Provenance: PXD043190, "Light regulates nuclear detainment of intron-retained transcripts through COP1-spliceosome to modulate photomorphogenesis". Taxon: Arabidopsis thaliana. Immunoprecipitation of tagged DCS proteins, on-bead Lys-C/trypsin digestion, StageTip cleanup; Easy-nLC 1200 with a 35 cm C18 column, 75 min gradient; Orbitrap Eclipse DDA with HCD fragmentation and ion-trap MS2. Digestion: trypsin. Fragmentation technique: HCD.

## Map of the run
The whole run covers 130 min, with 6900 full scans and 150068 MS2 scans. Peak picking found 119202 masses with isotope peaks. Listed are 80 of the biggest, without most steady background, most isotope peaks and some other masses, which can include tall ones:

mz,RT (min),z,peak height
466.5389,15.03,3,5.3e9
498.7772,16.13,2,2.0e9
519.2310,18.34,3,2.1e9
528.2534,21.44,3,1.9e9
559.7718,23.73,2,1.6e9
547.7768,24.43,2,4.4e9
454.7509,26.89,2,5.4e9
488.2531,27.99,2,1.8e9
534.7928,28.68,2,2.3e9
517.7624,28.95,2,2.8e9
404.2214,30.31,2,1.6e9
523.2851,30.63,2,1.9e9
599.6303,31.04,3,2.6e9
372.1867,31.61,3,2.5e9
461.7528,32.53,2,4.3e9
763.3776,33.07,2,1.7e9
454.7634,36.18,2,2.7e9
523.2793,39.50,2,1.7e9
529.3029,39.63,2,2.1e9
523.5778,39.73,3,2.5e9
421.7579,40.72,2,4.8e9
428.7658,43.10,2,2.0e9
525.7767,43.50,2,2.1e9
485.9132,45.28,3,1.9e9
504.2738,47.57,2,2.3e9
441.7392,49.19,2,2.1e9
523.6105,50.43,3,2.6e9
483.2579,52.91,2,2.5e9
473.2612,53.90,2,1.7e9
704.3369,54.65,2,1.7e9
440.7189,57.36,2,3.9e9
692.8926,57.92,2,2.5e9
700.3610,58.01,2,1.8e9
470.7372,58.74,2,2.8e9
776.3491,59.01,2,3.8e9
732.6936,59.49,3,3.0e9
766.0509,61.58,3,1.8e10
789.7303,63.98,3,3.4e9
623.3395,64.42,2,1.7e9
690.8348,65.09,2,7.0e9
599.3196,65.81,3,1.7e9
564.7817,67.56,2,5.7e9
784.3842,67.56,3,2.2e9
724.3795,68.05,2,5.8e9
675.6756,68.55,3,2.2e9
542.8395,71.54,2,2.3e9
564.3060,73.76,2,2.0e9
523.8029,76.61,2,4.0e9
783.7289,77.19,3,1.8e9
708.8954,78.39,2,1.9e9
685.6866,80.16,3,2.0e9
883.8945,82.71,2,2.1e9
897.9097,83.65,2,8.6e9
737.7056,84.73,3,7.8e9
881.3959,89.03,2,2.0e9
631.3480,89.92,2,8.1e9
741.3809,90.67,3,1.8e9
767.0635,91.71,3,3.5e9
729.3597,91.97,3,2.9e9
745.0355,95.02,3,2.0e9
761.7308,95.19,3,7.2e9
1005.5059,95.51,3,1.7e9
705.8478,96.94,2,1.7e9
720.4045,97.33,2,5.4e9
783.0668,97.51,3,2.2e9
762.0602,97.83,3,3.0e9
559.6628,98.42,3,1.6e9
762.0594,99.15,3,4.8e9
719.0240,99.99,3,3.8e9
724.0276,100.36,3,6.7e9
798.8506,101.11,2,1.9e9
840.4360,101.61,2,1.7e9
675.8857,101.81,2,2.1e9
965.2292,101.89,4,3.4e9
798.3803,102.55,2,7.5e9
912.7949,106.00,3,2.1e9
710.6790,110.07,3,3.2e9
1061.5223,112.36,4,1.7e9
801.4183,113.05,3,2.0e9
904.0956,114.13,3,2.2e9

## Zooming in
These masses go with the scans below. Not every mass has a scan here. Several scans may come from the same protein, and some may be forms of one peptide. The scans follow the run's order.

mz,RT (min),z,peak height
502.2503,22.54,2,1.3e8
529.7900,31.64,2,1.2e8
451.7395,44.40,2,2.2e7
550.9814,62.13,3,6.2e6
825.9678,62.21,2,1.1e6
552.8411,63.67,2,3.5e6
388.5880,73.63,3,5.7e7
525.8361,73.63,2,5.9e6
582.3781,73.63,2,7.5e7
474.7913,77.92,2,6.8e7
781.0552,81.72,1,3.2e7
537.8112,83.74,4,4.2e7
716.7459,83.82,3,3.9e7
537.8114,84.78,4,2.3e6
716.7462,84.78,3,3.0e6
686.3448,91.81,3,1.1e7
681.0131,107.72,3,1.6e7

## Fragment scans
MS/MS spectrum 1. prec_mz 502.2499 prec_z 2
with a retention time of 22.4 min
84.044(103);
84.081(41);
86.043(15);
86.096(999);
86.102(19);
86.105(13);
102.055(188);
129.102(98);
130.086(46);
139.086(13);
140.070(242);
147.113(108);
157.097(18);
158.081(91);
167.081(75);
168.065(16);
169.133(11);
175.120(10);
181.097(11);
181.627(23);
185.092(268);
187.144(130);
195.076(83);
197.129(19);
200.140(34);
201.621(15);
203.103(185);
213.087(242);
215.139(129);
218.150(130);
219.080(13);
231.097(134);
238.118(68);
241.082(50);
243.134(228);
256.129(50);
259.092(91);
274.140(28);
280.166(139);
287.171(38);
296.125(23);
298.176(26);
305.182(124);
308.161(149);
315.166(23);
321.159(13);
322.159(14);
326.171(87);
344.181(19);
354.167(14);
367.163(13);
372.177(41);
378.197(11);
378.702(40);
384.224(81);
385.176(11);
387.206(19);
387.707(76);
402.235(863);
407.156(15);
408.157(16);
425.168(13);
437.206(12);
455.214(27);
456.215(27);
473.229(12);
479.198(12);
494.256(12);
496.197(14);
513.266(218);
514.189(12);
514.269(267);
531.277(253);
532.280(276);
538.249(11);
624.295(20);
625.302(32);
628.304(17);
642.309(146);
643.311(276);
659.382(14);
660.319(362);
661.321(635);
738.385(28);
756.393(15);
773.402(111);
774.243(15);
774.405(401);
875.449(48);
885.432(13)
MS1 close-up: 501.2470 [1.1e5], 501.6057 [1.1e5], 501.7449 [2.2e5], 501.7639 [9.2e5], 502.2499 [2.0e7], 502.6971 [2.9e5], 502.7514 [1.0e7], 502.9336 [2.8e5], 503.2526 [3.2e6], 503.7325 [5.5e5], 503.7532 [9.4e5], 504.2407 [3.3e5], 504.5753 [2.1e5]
Suggested sequence: ETLEEPSAK
Estimated confidence: 99%
Protein: DExH-box ATP-dependent RNA helicase DExH12 (BRR2A, Q9SYP1)
Ion assignments:
E-H2O immonium: 84.044
K-NH3 immonium: 84.081
L/I immonium: 86.096
a1: 102.055
y1-H2O: 129.102
y1-NH3: 130.086
y1: 147.113
internal-PS-CO: 157.097
internal-PS-H2O: 167.081
internal-PS: 185.092
internal-TL-CO: 187.144
internal-TL-H2O: 197.129
y2-H2O: 200.140
y4++: 201.621
a2: 203.103
b2-H2O: 213.087
internal-TL: 215.139
y2: 218.150
b2: 231.097
internal-PSA-H2O: 238.118
internal-EE-H2O: 241.082
internal-LE: 243.134
internal-PSA: 256.129
internal-EE: 259.092
y3-H2O: 287.171
y3: 305.182
b3-H2O: 326.171
b3: 344.181
internal-LEE-H2O: 354.167
internal-LEE: 372.177
y7-H2O++: 378.197
y4-H2O: 384.224
y7++: 387.206
y4: 402.235
b4-H2O: 455.214
b4: 473.229
y5-H2O: 513.266
y5: 531.277
y6-H2O: 642.309
y6: 660.319
y7: 773.402

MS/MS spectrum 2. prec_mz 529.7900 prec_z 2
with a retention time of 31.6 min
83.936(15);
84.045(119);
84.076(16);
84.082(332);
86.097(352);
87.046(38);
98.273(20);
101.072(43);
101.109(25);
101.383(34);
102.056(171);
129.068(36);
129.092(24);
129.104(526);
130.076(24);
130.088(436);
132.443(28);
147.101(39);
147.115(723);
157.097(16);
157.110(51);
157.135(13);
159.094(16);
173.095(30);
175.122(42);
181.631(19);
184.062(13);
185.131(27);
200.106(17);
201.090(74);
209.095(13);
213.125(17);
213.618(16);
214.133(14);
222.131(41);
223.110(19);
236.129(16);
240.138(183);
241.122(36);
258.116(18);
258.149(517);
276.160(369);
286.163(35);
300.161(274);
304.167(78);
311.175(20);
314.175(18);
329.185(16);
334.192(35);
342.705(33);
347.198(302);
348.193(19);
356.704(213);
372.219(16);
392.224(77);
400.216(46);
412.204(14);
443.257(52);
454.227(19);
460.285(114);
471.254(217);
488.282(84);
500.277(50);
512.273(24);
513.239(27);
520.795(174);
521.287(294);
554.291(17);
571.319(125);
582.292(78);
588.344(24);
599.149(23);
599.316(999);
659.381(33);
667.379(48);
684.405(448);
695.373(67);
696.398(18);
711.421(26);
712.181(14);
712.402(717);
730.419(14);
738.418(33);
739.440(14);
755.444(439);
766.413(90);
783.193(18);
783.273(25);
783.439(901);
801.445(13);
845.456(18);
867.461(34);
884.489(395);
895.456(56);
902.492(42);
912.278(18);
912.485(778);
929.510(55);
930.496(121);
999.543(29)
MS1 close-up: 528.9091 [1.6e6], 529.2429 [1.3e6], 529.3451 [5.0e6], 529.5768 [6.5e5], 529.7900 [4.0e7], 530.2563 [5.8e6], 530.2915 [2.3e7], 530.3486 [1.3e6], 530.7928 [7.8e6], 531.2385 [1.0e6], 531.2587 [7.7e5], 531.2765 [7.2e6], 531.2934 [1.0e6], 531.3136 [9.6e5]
Suggested sequence: RGWAQLAEK
Estimated confidence: 99%
Protein: DExH-box ATP-dependent RNA helicase DExH12 (BRR2A, Q9SYP1)
Ion assignments:
E-H2O immonium: 84.045
K-NH3 immonium: 84.082
L/I immonium: 86.097
Q immonium: 101.072
K immonium: 101.109
E immonium: 102.056
y1-H2O: 129.104
y1-NH3: 130.088
y1: 147.115
internal-LA-CO: 157.135
W immonium: 159.094
internal-AE-CO: 173.095
internal-LA: 185.131
internal-AQ: 200.106
internal-AE: 201.090
b2: 214.133
y4-NH3++: 222.131
b4++: 236.129
y2-H2O: 258.149
y2: 276.160
y5-NH3++: 286.163
b5++: 300.161
internal-LAE: 314.175
y3-H2O: 329.185
y3: 347.198
b6-NH3++: 348.193
b6++: 356.704
a3: 372.219
b7++: 392.224
b3: 400.216
y4-NH3: 443.257
b4-NH3: 454.227
y4: 460.285
b4: 471.254
p-H2O++: 520.795
p-NH3++: 521.287
y5-NH3: 571.319
b5-NH3: 582.292
y5: 588.344
b5: 599.316
y6: 659.381
a6: 684.405
b6-NH3: 695.373
b6: 712.402
a7: 755.444
b7-NH3: 766.413
b7: 783.439
a8: 884.489
b8-NH3: 895.456
y8: 902.492
b8: 912.485

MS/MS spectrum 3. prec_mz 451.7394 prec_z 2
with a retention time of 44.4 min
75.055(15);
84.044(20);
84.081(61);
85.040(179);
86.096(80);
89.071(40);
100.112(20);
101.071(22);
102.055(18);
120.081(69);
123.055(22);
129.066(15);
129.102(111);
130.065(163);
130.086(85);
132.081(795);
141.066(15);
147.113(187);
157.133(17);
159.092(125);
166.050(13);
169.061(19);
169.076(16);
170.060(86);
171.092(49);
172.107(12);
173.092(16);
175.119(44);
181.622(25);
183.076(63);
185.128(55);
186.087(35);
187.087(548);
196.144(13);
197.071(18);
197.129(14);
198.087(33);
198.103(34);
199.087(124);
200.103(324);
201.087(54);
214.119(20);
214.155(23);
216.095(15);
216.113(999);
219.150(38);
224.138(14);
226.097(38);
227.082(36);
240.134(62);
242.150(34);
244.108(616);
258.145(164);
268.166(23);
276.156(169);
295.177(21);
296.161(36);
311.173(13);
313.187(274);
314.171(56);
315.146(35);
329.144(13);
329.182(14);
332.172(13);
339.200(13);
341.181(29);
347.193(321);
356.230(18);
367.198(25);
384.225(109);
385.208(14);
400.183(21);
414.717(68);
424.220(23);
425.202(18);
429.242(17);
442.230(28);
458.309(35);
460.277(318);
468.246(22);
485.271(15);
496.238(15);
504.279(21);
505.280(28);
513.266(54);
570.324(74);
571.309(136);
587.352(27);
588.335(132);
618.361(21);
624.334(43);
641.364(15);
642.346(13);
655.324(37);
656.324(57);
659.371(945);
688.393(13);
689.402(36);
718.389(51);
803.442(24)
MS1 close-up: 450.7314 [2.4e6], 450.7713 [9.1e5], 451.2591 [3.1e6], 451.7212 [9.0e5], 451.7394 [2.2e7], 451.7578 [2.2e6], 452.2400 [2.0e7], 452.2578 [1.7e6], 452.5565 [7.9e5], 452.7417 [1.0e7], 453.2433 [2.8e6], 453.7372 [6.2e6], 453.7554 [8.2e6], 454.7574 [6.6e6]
Relative to scan 2, the neutral mass is about 156.10 Da lighter. Recurring here: scan 2's y1, y2, y3, y4, y5 and y6. Moved by the same mass: that scan's b3 to 244.108 (b2 here), b4 to 315.146 (b3 here).
Suggested sequence: GWAQLAEK
Estimated confidence: 99%
Protein: DExH-box ATP-dependent RNA helicase DExH12 (BRR2A, Q9SYP1)
Ion assignments:
E-H2O immonium: 84.044
K-NH3 immonium: 84.081
L/I immonium: 86.096
Q immonium: 101.071
E immonium: 102.055
y1-H2O: 129.102
y1-NH3: 130.086
y1: 147.113
internal-LA-CO: 157.133
W immonium: 159.092
internal-AQ-CO: 172.107
internal-AE-CO: 173.092
internal-AE-H2O: 183.076
internal-LA: 185.128
internal-AQ: 200.103
internal-AE: 201.087
internal-QL-CO: 214.155
a2: 216.113
b2-H2O: 226.097
internal-QL: 242.150
b2: 244.108
y2-H2O: 258.145
y2: 276.156
internal-LAE-H2O: 296.161
internal-AQL: 313.187
internal-LAE: 314.171
b3: 315.146
y3-H2O: 329.182
y3: 347.193
internal-AQLA: 384.225
y7-NH3++: 414.717
internal-QLAE: 442.230
y4: 460.277
y5-H2O: 570.324
y5-NH3: 571.309
y5: 588.335
y6-H2O: 641.364
y6-NH3: 642.346
y6: 659.371

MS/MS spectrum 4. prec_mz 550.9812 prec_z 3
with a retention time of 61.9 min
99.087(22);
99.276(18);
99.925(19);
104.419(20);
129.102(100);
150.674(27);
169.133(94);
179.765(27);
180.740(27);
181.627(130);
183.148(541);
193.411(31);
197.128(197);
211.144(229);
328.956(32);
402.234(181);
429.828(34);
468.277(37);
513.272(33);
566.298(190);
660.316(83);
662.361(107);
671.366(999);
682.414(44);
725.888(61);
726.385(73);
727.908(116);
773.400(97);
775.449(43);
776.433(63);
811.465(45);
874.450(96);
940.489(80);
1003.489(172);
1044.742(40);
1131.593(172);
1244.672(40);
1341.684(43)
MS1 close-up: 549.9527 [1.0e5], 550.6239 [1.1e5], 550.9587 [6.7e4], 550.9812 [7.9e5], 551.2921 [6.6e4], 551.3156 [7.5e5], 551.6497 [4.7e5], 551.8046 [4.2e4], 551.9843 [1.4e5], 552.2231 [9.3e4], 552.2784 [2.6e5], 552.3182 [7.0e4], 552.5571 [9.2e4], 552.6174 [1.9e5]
Relative to scan 1, this peptide measures about 647.44 Da heavier. Shared peaks include scan 1's y4, y6 and y7.
Suggested sequence: VPIPIKETLEEPSAK
Estimated confidence: 99%
Protein: DExH-box ATP-dependent RNA helicase DExH12 (BRR2A, Q9SYP1)
Ion assignments:
y1-H2O: 129.102
a2: 169.133
internal-PI-CO: 183.148
b2: 197.128
internal-PI: 211.144
y4: 402.234
internal-PIKE: 468.277
y10++: 566.298
y6: 660.316
y12-H2O++: 662.361
y12++: 671.366
internal-PIKETL: 682.414
y13++: 727.908
y7: 773.400
y14++: 776.433
y8: 874.450
y9: 1003.489
y10: 1131.593
y11: 1244.672

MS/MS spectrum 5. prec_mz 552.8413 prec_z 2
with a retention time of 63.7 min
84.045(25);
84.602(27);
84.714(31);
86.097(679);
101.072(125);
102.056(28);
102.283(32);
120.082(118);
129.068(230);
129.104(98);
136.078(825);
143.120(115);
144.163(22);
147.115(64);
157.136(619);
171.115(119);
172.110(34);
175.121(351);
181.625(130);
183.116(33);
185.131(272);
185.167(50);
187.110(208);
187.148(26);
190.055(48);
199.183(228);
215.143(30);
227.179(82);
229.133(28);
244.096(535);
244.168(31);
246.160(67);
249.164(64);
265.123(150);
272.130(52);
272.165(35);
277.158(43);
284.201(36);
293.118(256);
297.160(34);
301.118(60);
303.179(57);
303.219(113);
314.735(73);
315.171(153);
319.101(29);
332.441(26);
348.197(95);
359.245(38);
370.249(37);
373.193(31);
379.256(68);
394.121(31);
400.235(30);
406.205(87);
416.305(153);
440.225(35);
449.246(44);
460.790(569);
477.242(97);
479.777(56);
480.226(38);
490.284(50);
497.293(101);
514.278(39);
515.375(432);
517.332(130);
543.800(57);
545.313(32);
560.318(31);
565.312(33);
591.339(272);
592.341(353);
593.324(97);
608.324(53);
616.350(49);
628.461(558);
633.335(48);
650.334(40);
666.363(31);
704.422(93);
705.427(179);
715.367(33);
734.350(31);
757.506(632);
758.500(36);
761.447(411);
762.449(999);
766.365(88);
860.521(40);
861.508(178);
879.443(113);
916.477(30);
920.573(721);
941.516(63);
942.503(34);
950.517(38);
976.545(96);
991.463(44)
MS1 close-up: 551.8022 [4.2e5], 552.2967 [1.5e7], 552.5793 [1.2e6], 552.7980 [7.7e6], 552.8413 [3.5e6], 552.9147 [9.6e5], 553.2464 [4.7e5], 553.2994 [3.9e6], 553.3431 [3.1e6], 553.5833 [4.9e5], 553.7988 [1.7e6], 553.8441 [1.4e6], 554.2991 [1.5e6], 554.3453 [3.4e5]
Suggested sequence: ALYEIVLKR
Estimated confidence: 99%
Protein: DExH-box ATP-dependent RNA helicase DExH12 (BRR2A, Q9SYP1)
Ion assignments:
E-H2O immonium: 84.045
L/I immonium: 86.097
E immonium: 102.056
Y immonium: 136.078
a2: 157.136
y1: 175.121
b2: 185.131
internal-LY-CO: 249.164
internal-YE-CO: 265.123
internal-LY: 277.158
internal-YE: 293.118
y2: 303.219
y5++: 314.735
b3: 348.197
y6-H2O++: 370.249
y6++: 379.256
internal-LYE: 406.205
y3: 416.305
a4: 449.246
y7++: 460.790
b4: 477.242
y4: 515.375
y8++: 517.332
y5: 628.461
y6: 757.506
y7: 920.573

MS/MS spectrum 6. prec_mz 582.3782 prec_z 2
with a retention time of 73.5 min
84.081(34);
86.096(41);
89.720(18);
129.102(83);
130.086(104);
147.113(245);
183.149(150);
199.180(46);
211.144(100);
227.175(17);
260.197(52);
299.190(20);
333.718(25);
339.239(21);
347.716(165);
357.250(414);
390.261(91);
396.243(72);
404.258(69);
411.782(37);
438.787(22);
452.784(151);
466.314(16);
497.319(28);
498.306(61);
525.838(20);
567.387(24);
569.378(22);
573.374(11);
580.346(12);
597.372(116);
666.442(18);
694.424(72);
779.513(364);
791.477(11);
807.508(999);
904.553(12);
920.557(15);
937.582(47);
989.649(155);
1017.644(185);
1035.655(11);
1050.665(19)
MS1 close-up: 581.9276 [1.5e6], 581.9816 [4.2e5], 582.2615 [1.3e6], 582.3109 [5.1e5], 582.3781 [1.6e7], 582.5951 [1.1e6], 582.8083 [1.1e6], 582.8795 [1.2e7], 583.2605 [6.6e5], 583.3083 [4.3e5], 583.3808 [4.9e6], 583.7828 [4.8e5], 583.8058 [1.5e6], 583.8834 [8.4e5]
Suggested sequence: LLDRVPIPIK
Estimated confidence: 99%
Protein: DExH-box ATP-dependent RNA helicase DExH12 (BRR2A, Q9SYP1)
Ion assignments:
K-NH3 immonium: 84.081
L/I immonium: 86.096
y1-H2O: 129.102
y1-NH3: 130.086
y1: 147.113
internal-PI-CO: 183.149
a2: 199.180
internal-PI: 211.144
b2: 227.175
y2: 260.197
b5++: 299.190
y3-H2O: 339.239
b6++: 347.716
y3: 357.250
b7++: 404.258
y7++: 411.782
b8++: 452.784
internal-RVPI: 466.314
b4: 498.306
y9++: 525.838
y5: 567.387
a5: 569.378
p-H2O++: 573.374
b5-NH3: 580.346
b5: 597.372
b6: 694.424
a7: 779.513
b7: 807.508
b8: 904.553
y8-NH3: 920.557
y8: 937.582
a9: 989.649
b9: 1017.644
y9: 1050.665

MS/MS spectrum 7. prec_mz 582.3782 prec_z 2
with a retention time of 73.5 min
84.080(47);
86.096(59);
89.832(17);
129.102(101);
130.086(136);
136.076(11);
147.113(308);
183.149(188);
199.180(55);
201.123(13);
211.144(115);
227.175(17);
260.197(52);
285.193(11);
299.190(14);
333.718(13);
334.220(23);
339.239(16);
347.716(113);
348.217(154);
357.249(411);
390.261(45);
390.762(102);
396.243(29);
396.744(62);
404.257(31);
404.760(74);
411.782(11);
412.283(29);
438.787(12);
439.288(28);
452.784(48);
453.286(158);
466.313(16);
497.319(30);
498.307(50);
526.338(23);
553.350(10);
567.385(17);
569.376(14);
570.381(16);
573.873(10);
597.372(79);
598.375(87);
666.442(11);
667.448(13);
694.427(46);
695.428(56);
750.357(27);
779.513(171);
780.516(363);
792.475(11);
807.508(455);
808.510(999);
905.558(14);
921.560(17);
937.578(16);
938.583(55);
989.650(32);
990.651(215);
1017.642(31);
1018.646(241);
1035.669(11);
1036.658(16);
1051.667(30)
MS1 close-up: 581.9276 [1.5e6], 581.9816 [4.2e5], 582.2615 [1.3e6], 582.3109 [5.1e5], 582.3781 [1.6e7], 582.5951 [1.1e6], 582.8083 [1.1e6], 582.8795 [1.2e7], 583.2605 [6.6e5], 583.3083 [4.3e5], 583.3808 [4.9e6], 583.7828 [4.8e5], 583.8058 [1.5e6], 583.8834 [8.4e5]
The same precursor as scan 6 and at about the same time. The peaks in common include scan 6's b8++, b9, y1, y2, y3, y5, y7++ and y8.
Suggested sequence: LLDRVPIPIK
Estimated confidence: 99%
Protein: DExH-box ATP-dependent RNA helicase DExH12 (BRR2A, Q9SYP1)
Ion assignments:
K-NH3 immonium: 84.080
L/I immonium: 86.096
y1-H2O: 129.102
y1-NH3: 130.086
y1: 147.113
a2: 199.180
b2: 227.175
y2: 260.197
b5++: 299.190
y3-H2O: 339.239
b6++: 347.716
y3: 357.249
b7++: 404.257
y7++: 411.782
b8++: 452.784
internal-RVPI: 466.313
b4: 498.307
y5: 567.385
a5: 569.376
b5: 597.372
b6: 694.427
a7: 779.513
b7: 807.508
y8: 937.578
a9: 989.650
b9: 1017.642

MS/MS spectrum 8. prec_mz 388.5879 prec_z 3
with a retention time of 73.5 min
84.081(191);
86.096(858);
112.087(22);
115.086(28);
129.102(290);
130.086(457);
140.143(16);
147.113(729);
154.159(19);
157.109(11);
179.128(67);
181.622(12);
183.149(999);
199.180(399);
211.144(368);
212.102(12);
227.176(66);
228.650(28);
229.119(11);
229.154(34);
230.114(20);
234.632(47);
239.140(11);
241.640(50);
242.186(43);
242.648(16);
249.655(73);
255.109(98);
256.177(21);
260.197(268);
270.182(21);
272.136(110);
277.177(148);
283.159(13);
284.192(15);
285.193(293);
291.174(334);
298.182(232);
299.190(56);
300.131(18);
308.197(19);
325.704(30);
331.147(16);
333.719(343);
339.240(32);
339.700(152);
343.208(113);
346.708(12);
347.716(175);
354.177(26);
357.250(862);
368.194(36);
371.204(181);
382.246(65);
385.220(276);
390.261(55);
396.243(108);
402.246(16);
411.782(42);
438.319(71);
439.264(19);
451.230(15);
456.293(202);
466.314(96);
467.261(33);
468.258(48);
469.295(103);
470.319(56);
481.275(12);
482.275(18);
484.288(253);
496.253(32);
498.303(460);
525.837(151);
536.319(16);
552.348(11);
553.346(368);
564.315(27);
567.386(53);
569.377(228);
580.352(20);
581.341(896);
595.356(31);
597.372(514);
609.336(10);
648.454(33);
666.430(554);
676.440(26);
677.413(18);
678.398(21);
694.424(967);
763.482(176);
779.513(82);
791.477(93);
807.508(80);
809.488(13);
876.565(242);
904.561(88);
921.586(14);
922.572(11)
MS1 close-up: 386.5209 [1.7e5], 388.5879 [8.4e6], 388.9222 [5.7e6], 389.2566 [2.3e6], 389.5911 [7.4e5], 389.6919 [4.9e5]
The same neutral mass as scan 6, in a different charge state and at about the same time. Recurring here: that scan's b7, b8, y1, y2, y3, y5, y7++ and y9++.
Suggested sequence: LLDRVPIPIK
Estimated confidence: 99%
Protein: DExH-box ATP-dependent RNA helicase DExH12 (BRR2A, Q9SYP1)
Ion assignments:
K-NH3 immonium: 84.081
L/I immonium: 86.096
R-NH3 immonium: 112.087
y1-H2O: 129.102
y1-NH3: 130.086
y1: 147.113
y3++: 179.128
internal-PI-CO: 183.149
a2: 199.180
internal-PI: 211.144
b2: 227.176
internal-LD: 229.119
y2-H2O: 242.186
b4++: 249.655
internal-RV: 256.177
y2: 260.197
internal-DR: 272.136
b5++: 299.190
internal-PIP: 308.197
y3-H2O: 339.240
b6++: 347.716
y3: 357.250
internal-DRV: 371.204
internal-LDR: 385.220
y7++: 411.782
internal-RVPI: 466.314
internal-DRVP: 468.258
y8++: 469.295
b4-NH3: 481.275
internal-LDRV: 484.288
b4: 498.303
y9++: 525.837
y5: 567.386
a5: 569.377
b5: 597.372
a6: 666.430
b6: 694.424
a7: 779.513
b7: 807.508
a8: 876.565
b8: 904.561

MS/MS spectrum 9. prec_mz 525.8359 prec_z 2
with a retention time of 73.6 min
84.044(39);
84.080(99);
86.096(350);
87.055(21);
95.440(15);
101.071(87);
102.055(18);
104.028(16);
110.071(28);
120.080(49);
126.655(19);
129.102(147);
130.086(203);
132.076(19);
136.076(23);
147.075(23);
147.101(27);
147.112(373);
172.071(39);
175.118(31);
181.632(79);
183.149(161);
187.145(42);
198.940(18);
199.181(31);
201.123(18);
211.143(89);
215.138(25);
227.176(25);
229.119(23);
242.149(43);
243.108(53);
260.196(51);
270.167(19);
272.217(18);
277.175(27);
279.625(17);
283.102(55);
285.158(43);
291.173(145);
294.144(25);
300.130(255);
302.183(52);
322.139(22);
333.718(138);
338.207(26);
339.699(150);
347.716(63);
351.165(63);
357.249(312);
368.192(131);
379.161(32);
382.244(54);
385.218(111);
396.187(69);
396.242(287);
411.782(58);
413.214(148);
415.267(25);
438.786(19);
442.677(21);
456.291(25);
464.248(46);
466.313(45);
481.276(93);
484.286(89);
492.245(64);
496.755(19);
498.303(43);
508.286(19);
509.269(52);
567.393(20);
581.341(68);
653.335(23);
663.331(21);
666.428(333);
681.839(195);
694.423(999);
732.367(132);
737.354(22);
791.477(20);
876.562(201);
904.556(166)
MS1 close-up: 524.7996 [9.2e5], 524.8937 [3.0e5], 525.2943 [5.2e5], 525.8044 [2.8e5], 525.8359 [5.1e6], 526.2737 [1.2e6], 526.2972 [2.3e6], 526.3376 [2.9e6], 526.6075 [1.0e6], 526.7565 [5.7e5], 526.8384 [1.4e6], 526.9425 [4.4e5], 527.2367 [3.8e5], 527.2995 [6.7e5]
Relative to scan 6, the neutral mass is about 113.08 Da lighter. The two peak together, so the shorter may have broken off the longer in the ion source. Shared peaks include scan 6's y1, y2, y3 and y7++. Moved by the same mass, divided by the ion's charge: scan 6's b4 to 385.218 (b3 here), b5 to 484.286 (b4 here), b6 to 581.341 (b5 here), b6++ to 291.173 (b5++ here), b7 to 694.423 (b6 here).
Suggested sequence: LDRVPIPIK
Estimated confidence: 99%
Protein: DExH-box ATP-dependent RNA helicase DExH12 (BRR2A, Q9SYP1)
Ion assignments:
K-NH3 immonium: 84.080
L/I immonium: 86.096
y1-H2O: 129.102
y1-NH3: 130.086
y1: 147.112
internal-PI-CO: 183.149
a2: 201.123
internal-PI: 211.143
b2: 229.119
y2: 260.196
b5++: 291.173
b6++: 347.716
y3: 357.249
b3-NH3: 368.192
b3: 385.218
b7++: 396.242
y7++: 411.782
a4: 456.291
internal-RVPI: 466.313
b4: 484.286
b5: 581.341
a6: 666.428
b6: 694.423
b7: 791.477
a8: 876.562
b8: 904.556

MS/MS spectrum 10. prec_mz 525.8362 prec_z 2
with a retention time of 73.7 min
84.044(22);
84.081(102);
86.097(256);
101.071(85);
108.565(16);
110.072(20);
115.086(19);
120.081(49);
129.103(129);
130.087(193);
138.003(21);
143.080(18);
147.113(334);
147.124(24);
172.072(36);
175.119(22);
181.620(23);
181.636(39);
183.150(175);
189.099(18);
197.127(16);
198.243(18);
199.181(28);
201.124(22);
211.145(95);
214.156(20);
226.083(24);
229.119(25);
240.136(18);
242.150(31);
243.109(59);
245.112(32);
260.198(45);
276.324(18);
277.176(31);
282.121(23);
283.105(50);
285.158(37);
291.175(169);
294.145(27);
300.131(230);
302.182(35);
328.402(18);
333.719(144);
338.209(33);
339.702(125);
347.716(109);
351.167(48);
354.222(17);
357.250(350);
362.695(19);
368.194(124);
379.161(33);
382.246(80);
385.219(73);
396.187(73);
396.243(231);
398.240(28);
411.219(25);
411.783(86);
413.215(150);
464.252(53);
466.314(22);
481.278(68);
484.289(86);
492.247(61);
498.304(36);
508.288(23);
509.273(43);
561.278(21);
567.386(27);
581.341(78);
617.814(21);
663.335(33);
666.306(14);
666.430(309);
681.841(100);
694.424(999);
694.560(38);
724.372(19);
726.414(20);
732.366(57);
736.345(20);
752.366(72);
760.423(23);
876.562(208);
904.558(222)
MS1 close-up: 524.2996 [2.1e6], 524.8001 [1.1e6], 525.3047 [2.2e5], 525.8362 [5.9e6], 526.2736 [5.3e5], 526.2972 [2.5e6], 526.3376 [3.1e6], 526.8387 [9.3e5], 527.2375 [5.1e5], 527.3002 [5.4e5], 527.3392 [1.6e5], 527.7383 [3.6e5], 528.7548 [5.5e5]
Same precursor as scan 9 and at about the same time. Recurring here: that scan's b6, b6++, b7++, b8, y1, y2, y3 and y7++.
Suggested sequence: LDRVPIPIK
Estimated confidence: 99%
Protein: DExH-box ATP-dependent RNA helicase DExH12 (BRR2A, Q9SYP1)
Ion assignments:
K-NH3 immonium: 84.081
L/I immonium: 86.097
y1-H2O: 129.103
y1-NH3: 130.087
y1: 147.113
internal-PI-CO: 183.150
internal-VP: 197.127
a2: 201.124
internal-PI: 211.145
b2: 229.119
y2: 260.198
b5++: 291.175
b6++: 347.716
y3: 357.250
b3-NH3: 368.194
b3: 385.219
b7++: 396.243
y7++: 411.783
internal-RVPI: 466.314
b4: 484.289
y5: 567.386
b5: 581.341
a6: 666.430
b6: 694.424
a8: 876.562
b8: 904.558

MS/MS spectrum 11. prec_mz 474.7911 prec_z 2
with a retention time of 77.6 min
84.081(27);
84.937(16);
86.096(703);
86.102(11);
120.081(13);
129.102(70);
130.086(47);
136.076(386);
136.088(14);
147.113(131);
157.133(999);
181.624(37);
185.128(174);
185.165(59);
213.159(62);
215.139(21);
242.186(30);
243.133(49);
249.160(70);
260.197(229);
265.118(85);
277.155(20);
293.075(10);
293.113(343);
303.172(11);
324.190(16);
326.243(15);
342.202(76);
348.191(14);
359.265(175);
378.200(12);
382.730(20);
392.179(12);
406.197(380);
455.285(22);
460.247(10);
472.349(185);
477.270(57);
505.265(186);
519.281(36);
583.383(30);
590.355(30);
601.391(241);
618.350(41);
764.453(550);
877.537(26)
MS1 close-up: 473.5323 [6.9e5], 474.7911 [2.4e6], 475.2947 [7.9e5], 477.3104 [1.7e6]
Compared with scan 5, this peptide measures about 156.10 Da lighter. Recurring here: that scan's b2 and b3. Shifted by that mass: that scan's y2 to 147.113 (y1 here), y3 to 260.197 (y2 here), y4 to 359.265 (y3 here), y5 to 472.349 (y4 here), y6 to 601.391 (y5 here).
Suggested sequence: ALYEIVLK
Estimated confidence: 99%
Protein: DExH-box ATP-dependent RNA helicase DExH12 (BRR2A, Q9SYP1)
Ion assignments:
K-NH3 immonium: 84.081
L/I immonium: 86.096
y1-H2O: 129.102
y1-NH3: 130.086
Y immonium: 136.076
y1: 147.113
a2: 157.133
b2: 185.128
internal-IV-CO: 185.165
internal-IV: 213.159
internal-EI-CO: 215.139
y2-H2O: 242.186
internal-EI: 243.133
internal-LY-CO: 249.160
y2: 260.197
internal-YE-CO: 265.118
internal-LY: 277.155
internal-YE: 293.113
internal-EIV-H2O: 324.190
internal-IVL: 326.243
internal-EIV: 342.202
b3: 348.191
y3: 359.265
y6++: 382.730
internal-LYE: 406.197
internal-EIVL: 455.285
y4: 472.349
internal-YEIV: 505.265
internal-LYEI: 519.281
y5-H2O: 583.383
y5: 601.391
y6: 764.453
y7: 877.537

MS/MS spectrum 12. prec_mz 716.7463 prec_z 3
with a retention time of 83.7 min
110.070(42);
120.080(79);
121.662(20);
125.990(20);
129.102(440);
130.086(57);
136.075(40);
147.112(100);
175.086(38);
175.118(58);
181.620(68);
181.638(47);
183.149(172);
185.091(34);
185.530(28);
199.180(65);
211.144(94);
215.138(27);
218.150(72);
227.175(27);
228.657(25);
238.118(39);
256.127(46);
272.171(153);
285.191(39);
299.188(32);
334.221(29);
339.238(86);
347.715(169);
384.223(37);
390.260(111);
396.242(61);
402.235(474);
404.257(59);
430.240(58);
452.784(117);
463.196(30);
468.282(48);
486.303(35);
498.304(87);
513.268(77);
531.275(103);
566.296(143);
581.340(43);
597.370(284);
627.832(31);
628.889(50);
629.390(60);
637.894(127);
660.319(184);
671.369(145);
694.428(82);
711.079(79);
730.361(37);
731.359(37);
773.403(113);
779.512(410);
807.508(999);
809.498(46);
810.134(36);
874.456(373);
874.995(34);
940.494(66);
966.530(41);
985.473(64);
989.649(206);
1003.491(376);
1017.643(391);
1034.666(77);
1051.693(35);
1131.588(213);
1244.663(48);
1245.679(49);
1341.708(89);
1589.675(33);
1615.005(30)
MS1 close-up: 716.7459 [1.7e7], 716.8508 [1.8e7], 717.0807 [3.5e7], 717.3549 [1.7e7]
Compared with scan 4, the neutral mass is about 497.30 Da heavier. Shared peaks include scan 4's y6, y7, y8, y9, y10, y10++, y11 and y12++. Moved by the same mass: scan 4's b2 to 694.428 (b6 here).
Suggested sequence: LLDRVPIPIKETLEEPSAK
Estimated confidence: 99%
Protein: DExH-box ATP-dependent RNA helicase DExH12 (BRR2A, Q9SYP1)
Ion assignments:
y1-H2O: 129.102
y1-NH3: 130.086
y1: 147.112
internal-PI-CO: 183.149
internal-PS: 185.091
a2: 199.180
internal-PI: 211.144
internal-TL: 215.138
y2: 218.150
b2: 227.175
internal-PSA-H2O: 238.118
internal-PSA: 256.127
b5++: 299.188
internal-PIK: 339.238
b6++: 347.715
y4-H2O: 384.223
y4: 402.235
b7++: 404.257
b8++: 452.784
internal-PIKE: 468.282
b4: 498.304
y5-H2O: 513.268
y5: 531.275
y10++: 566.296
b5: 597.370
b11-H2O++: 628.889
b11-H2O++ isotope: 629.390
b11++: 637.894
y6: 660.319
y12++: 671.369
b6: 694.428
p-NH3+++: 711.079
y7: 773.403
a7: 779.512
b7: 807.508
y8: 874.456
y9-H2O: 985.473
a9: 989.649
y9: 1003.491
b9: 1017.643
y10: 1131.588
y11: 1244.663

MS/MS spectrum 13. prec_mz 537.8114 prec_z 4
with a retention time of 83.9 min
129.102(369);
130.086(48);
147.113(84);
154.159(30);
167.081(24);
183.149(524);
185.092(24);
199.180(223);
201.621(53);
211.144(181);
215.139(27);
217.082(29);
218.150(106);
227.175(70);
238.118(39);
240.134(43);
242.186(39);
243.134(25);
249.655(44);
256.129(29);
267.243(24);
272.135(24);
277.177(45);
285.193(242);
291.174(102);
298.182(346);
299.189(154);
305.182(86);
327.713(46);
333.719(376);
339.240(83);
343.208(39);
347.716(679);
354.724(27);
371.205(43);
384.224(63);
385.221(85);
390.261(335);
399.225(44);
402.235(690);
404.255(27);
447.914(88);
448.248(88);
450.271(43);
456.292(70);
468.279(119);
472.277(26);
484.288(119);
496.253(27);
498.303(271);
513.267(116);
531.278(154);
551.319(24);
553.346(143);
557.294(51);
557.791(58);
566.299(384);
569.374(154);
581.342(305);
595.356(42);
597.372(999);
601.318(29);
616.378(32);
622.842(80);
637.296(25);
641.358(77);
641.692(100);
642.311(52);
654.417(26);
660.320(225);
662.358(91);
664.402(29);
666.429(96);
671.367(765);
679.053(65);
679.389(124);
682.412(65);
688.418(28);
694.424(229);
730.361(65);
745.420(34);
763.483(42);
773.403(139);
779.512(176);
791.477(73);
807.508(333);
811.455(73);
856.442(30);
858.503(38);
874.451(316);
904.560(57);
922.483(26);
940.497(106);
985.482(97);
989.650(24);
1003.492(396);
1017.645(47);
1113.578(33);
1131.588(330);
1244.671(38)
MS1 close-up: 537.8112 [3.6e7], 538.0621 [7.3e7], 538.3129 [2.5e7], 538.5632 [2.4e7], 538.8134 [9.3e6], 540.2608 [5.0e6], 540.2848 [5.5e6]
The same neutral mass as scan 12, at another charge and at about the same time. Recurring here: that scan's y6, y7, y8, y9, y10, y10++, y11 and y12++.
Suggested sequence: LLDRVPIPIKETLEEPSAK
Estimated confidence: 99%
Protein: DExH-box ATP-dependent RNA helicase DExH12 (BRR2A, Q9SYP1)
Ion assignments:
y1-H2O: 129.102
y1-NH3: 130.086
y1: 147.113
internal-PS-H2O: 167.081
internal-PI-CO: 183.149
internal-PS: 185.092
a2: 199.180
y4++: 201.621
internal-PI: 211.144
internal-TL: 215.139
y2: 218.150
b2: 227.175
internal-PSA-H2O: 238.118
internal-IK: 242.186
internal-LE: 243.134
b4++: 249.655
internal-PSA: 256.129
internal-DR: 272.135
b5++: 299.189
y3: 305.182
internal-PIK: 339.240
b6++: 347.716
internal-DRV: 371.205
y4-H2O: 384.224
internal-LDR: 385.221
y4: 402.235
b7++: 404.255
y12+++: 447.914
y12+++ isotope: 448.248
internal-PIKE: 468.279
internal-IKET: 472.277
internal-LDRV: 484.288
b4: 498.303
y5-H2O: 513.267
y5: 531.278
y10-H2O++: 557.294
y10-H2O++ isotope: 557.791
y10++: 566.299
a5: 569.374
b5: 597.372
y11++: 622.842
y17+++: 641.358
y17+++ isotope: 641.692
y6-H2O: 642.311
y6: 660.320
y12-H2O++: 662.358
a6: 666.429
y12++: 671.367
y18+++: 679.053
y18+++ isotope: 679.389
internal-PIKETL: 682.412
b12++: 688.418
b6: 694.424
y7: 773.403
a7: 779.512
b7: 807.508
y8-H2O: 856.442
y8: 874.451
b8: 904.560
y9-H2O: 985.482
a9: 989.650
y9: 1003.492
b9: 1017.645
y10-H2O: 1113.578
y10: 1131.588
y11: 1244.671

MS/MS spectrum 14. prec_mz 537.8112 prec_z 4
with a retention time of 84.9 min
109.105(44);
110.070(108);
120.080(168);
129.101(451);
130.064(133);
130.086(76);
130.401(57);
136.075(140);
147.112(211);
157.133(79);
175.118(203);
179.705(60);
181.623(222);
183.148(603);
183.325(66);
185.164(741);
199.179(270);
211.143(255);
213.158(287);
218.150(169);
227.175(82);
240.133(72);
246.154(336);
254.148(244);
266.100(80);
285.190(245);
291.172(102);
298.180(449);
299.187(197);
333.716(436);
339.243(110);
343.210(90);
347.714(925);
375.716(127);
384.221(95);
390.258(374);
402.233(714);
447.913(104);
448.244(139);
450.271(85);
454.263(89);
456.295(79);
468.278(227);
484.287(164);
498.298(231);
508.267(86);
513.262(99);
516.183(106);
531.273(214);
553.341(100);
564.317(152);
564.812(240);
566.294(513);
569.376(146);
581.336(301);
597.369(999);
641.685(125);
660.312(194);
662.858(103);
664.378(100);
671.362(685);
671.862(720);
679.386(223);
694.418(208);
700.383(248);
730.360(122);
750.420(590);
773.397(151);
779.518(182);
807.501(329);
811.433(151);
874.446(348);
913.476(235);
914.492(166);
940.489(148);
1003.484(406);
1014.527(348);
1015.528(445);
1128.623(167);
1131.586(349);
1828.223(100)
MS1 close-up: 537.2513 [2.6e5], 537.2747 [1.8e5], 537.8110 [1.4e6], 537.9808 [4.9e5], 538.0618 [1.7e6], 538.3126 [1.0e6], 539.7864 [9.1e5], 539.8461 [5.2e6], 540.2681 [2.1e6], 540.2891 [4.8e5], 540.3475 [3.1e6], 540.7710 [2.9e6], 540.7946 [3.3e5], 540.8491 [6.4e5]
Same precursor as scan 13. Recurring here: scan 13's y6, y7, y8, y9, y10, y10++, y12++ and y12+++.
Suggested sequence: LLDRVPIPIKETLEEPSAK
Estimated confidence: 99%
Protein: DExH-box ATP-dependent RNA helicase DExH12 (BRR2A, Q9SYP1)
Ion assignments:
y1-H2O: 129.101
y1-NH3: 130.086
y1: 147.112
a2: 199.179
y2: 218.150
b2: 227.175
b5++: 299.187
b6++: 347.714
y4-H2O: 384.221
y4: 402.233
y12+++: 447.913
y12+++ isotope: 448.244
internal-PIKE: 468.278
internal-LDRV: 484.287
b4: 498.298
y5-H2O: 513.262
y5: 531.273
y10++: 566.294
a5: 569.376
b5: 597.369
y6: 660.312
y12-NH3++: 662.858
y12++: 671.362
y12++ isotope: 671.862
b6: 694.418
y7: 773.397
b7: 807.501
y8: 874.446
y9: 1003.484
y10: 1131.586

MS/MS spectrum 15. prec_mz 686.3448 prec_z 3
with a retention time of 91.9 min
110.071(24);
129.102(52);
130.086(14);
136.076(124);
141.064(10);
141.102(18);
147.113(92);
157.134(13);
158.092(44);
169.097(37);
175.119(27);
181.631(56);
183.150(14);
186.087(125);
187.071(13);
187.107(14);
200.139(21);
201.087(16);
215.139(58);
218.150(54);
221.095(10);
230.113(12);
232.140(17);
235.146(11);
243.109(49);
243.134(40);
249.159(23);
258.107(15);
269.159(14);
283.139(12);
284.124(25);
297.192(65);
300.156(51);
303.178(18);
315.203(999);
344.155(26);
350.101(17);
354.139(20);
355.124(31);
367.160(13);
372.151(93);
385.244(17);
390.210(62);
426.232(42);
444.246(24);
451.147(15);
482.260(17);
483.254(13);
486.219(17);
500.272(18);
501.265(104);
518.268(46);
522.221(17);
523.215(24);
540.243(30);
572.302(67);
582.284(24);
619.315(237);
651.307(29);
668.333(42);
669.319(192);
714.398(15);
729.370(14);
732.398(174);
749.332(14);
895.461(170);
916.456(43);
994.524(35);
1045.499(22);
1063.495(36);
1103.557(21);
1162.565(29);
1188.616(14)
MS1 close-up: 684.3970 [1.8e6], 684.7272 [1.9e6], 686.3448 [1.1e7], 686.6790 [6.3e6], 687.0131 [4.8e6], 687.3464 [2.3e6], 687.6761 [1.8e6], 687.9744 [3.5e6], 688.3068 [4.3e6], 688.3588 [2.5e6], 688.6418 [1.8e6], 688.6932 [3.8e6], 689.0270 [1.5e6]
Suggested sequence: LEGLSLTSDM(+15.99)VYITQSAGR
Estimated confidence: 50%
Other contenders: IEGLSLTSDM(+15.99)VYITQSAGR (confidence 50%)
Protein: DExH-box ATP-dependent RNA helicase DExH12 (BRR2A, Q9SYP1) (or a close relative)
Ion assignments (top candidate):
Y immonium: 136.076
y1-NH3: 158.092
y1: 175.119
a2: 215.139
y2: 232.140
b2: 243.134
b3: 300.156
y3: 303.178
internal-QSAG: 344.155
internal-SDM(+15.99): 350.101
y4: 390.210
internal-TSDM(+15.99): 451.147
b5-H2O: 482.260
b5: 500.272
y5: 518.268
y6: 619.315
b7: 714.398
y7: 732.398
y8: 895.461
b9: 916.456
y9: 994.524
b10: 1063.495
b11: 1162.565

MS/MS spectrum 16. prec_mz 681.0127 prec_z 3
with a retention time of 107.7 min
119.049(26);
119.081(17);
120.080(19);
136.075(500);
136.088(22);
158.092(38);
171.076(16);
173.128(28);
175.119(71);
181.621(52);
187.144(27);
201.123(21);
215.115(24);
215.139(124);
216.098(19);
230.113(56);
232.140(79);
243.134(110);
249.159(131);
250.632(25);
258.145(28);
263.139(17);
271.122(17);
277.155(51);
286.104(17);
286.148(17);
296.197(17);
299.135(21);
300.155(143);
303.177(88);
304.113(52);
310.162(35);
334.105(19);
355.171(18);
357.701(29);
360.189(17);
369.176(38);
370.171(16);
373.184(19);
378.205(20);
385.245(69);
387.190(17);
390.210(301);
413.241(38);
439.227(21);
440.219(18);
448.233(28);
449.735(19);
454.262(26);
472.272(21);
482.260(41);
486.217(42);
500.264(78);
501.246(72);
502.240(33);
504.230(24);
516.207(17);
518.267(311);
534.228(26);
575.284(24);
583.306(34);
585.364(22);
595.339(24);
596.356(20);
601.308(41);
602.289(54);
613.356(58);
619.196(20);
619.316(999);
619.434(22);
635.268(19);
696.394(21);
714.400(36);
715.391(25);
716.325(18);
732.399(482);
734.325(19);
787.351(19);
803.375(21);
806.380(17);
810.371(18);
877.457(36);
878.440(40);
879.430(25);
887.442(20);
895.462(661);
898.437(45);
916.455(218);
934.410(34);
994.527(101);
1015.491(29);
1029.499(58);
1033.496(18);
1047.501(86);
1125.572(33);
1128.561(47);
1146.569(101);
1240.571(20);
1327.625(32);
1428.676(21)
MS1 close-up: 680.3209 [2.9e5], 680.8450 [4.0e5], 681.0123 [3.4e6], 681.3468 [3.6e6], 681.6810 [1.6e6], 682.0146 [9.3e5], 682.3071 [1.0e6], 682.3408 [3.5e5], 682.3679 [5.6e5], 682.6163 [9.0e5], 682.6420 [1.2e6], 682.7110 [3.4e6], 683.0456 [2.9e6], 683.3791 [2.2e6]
Suggested sequence: LEGLSLTSDMVYITQSAGR
Estimated confidence: 50%
Other contenders: IEGLSLTSDMVYITQSAGR (confidence 50%)
Protein: DExH-box ATP-dependent RNA helicase DExH12 (BRR2A, Q9SYP1) (or a close relative)
Ion assignments (top candidate):
Y immonium: 136.075
y1-NH3: 158.092
internal-LS-CO: 173.128
y1: 175.119
internal-LS: 201.123
y2-NH3: 215.115
a2: 215.139
internal-QS: 216.098
internal-TQ: 230.113
y2: 232.140
b2: 243.134
internal-YI-CO: 249.159
y5-H2O++: 250.632
internal-GLS: 258.145
internal-VY: 263.139
internal-YI: 277.155
internal-TSD-H2O: 286.104
y3-NH3: 286.148
b3: 300.155
y3: 303.177
internal-TSD: 304.113
y6++: 310.162
internal-SDM: 334.105
y7-H2O++: 357.701
internal-YIT-H2O: 360.189
y4-NH3: 373.184
internal-YIT: 378.205
a4: 385.245
internal-EGLS: 387.190
y4: 390.210
b4: 413.241
y8-H2O++: 439.227
y8++: 448.233
b5-H2O: 482.260
y5-NH3: 501.246
y5: 518.267
a6: 585.364
b6-H2O: 595.339
y6-H2O: 601.308
y6-NH3: 602.289
b6: 613.356
y6: 619.316
b7-H2O: 696.394
b7: 714.400
y7: 732.399
y15-NH3++: 806.380
y8-H2O: 877.457
y8-NH3: 878.440
y8: 895.462
b9: 916.455
y9: 994.527
b10-H2O: 1029.499
b10: 1047.501
y10: 1125.572
b11-H2O: 1128.561
b11: 1146.569
y12: 1327.625
y13: 1428.676

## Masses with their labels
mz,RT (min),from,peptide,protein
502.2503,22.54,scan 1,ETLEEPSAK,BRR2A
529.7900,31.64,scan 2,RGWAQLAEK,BRR2A
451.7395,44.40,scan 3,GWAQLAEK,BRR2A
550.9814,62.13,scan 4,VPIPIKETLEEPSAK,BRR2A
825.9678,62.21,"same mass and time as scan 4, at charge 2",VPIPIKETLEEPSAK,BRR2A
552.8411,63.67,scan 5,ALYEIVLKR,BRR2A
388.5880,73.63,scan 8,LLDRVPIPIK,BRR2A
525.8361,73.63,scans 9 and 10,LDRVPIPIK,BRR2A
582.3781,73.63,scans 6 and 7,LLDRVPIPIK,BRR2A
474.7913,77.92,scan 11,ALYEIVLK,BRR2A
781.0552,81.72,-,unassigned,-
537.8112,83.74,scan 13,LLDRVPIPIKETLEEPSAK,BRR2A
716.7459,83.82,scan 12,LLDRVPIPIKETLEEPSAK,BRR2A
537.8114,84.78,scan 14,LLDRVPIPIKETLEEPSAK,BRR2A
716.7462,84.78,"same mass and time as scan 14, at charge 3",LLDRVPIPIKETLEEPSAK,BRR2A
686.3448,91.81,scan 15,LEGLSLTSDM(+15.99)VYITQSAGR (I or L uncertain),BRR2A (or a close relative)
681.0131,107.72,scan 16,LEGLSLTSDMVYITQSAGR (I or L uncertain),BRR2A (or a close relative)

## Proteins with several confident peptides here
- Scans 1, 2, 3, 4, 5, 6, 7, 8, 9, 10, 11, 12, 13, 14, 15 and 16: 10 peptides of DExH-box ATP-dependent RNA helicase DExH12 (BRR2A, Q9SYP1). These scans cover residues 1064-1082, 1096-1114 and 1118-1134 of its 2171 residues. 1 of the peptides could also come from a close relative.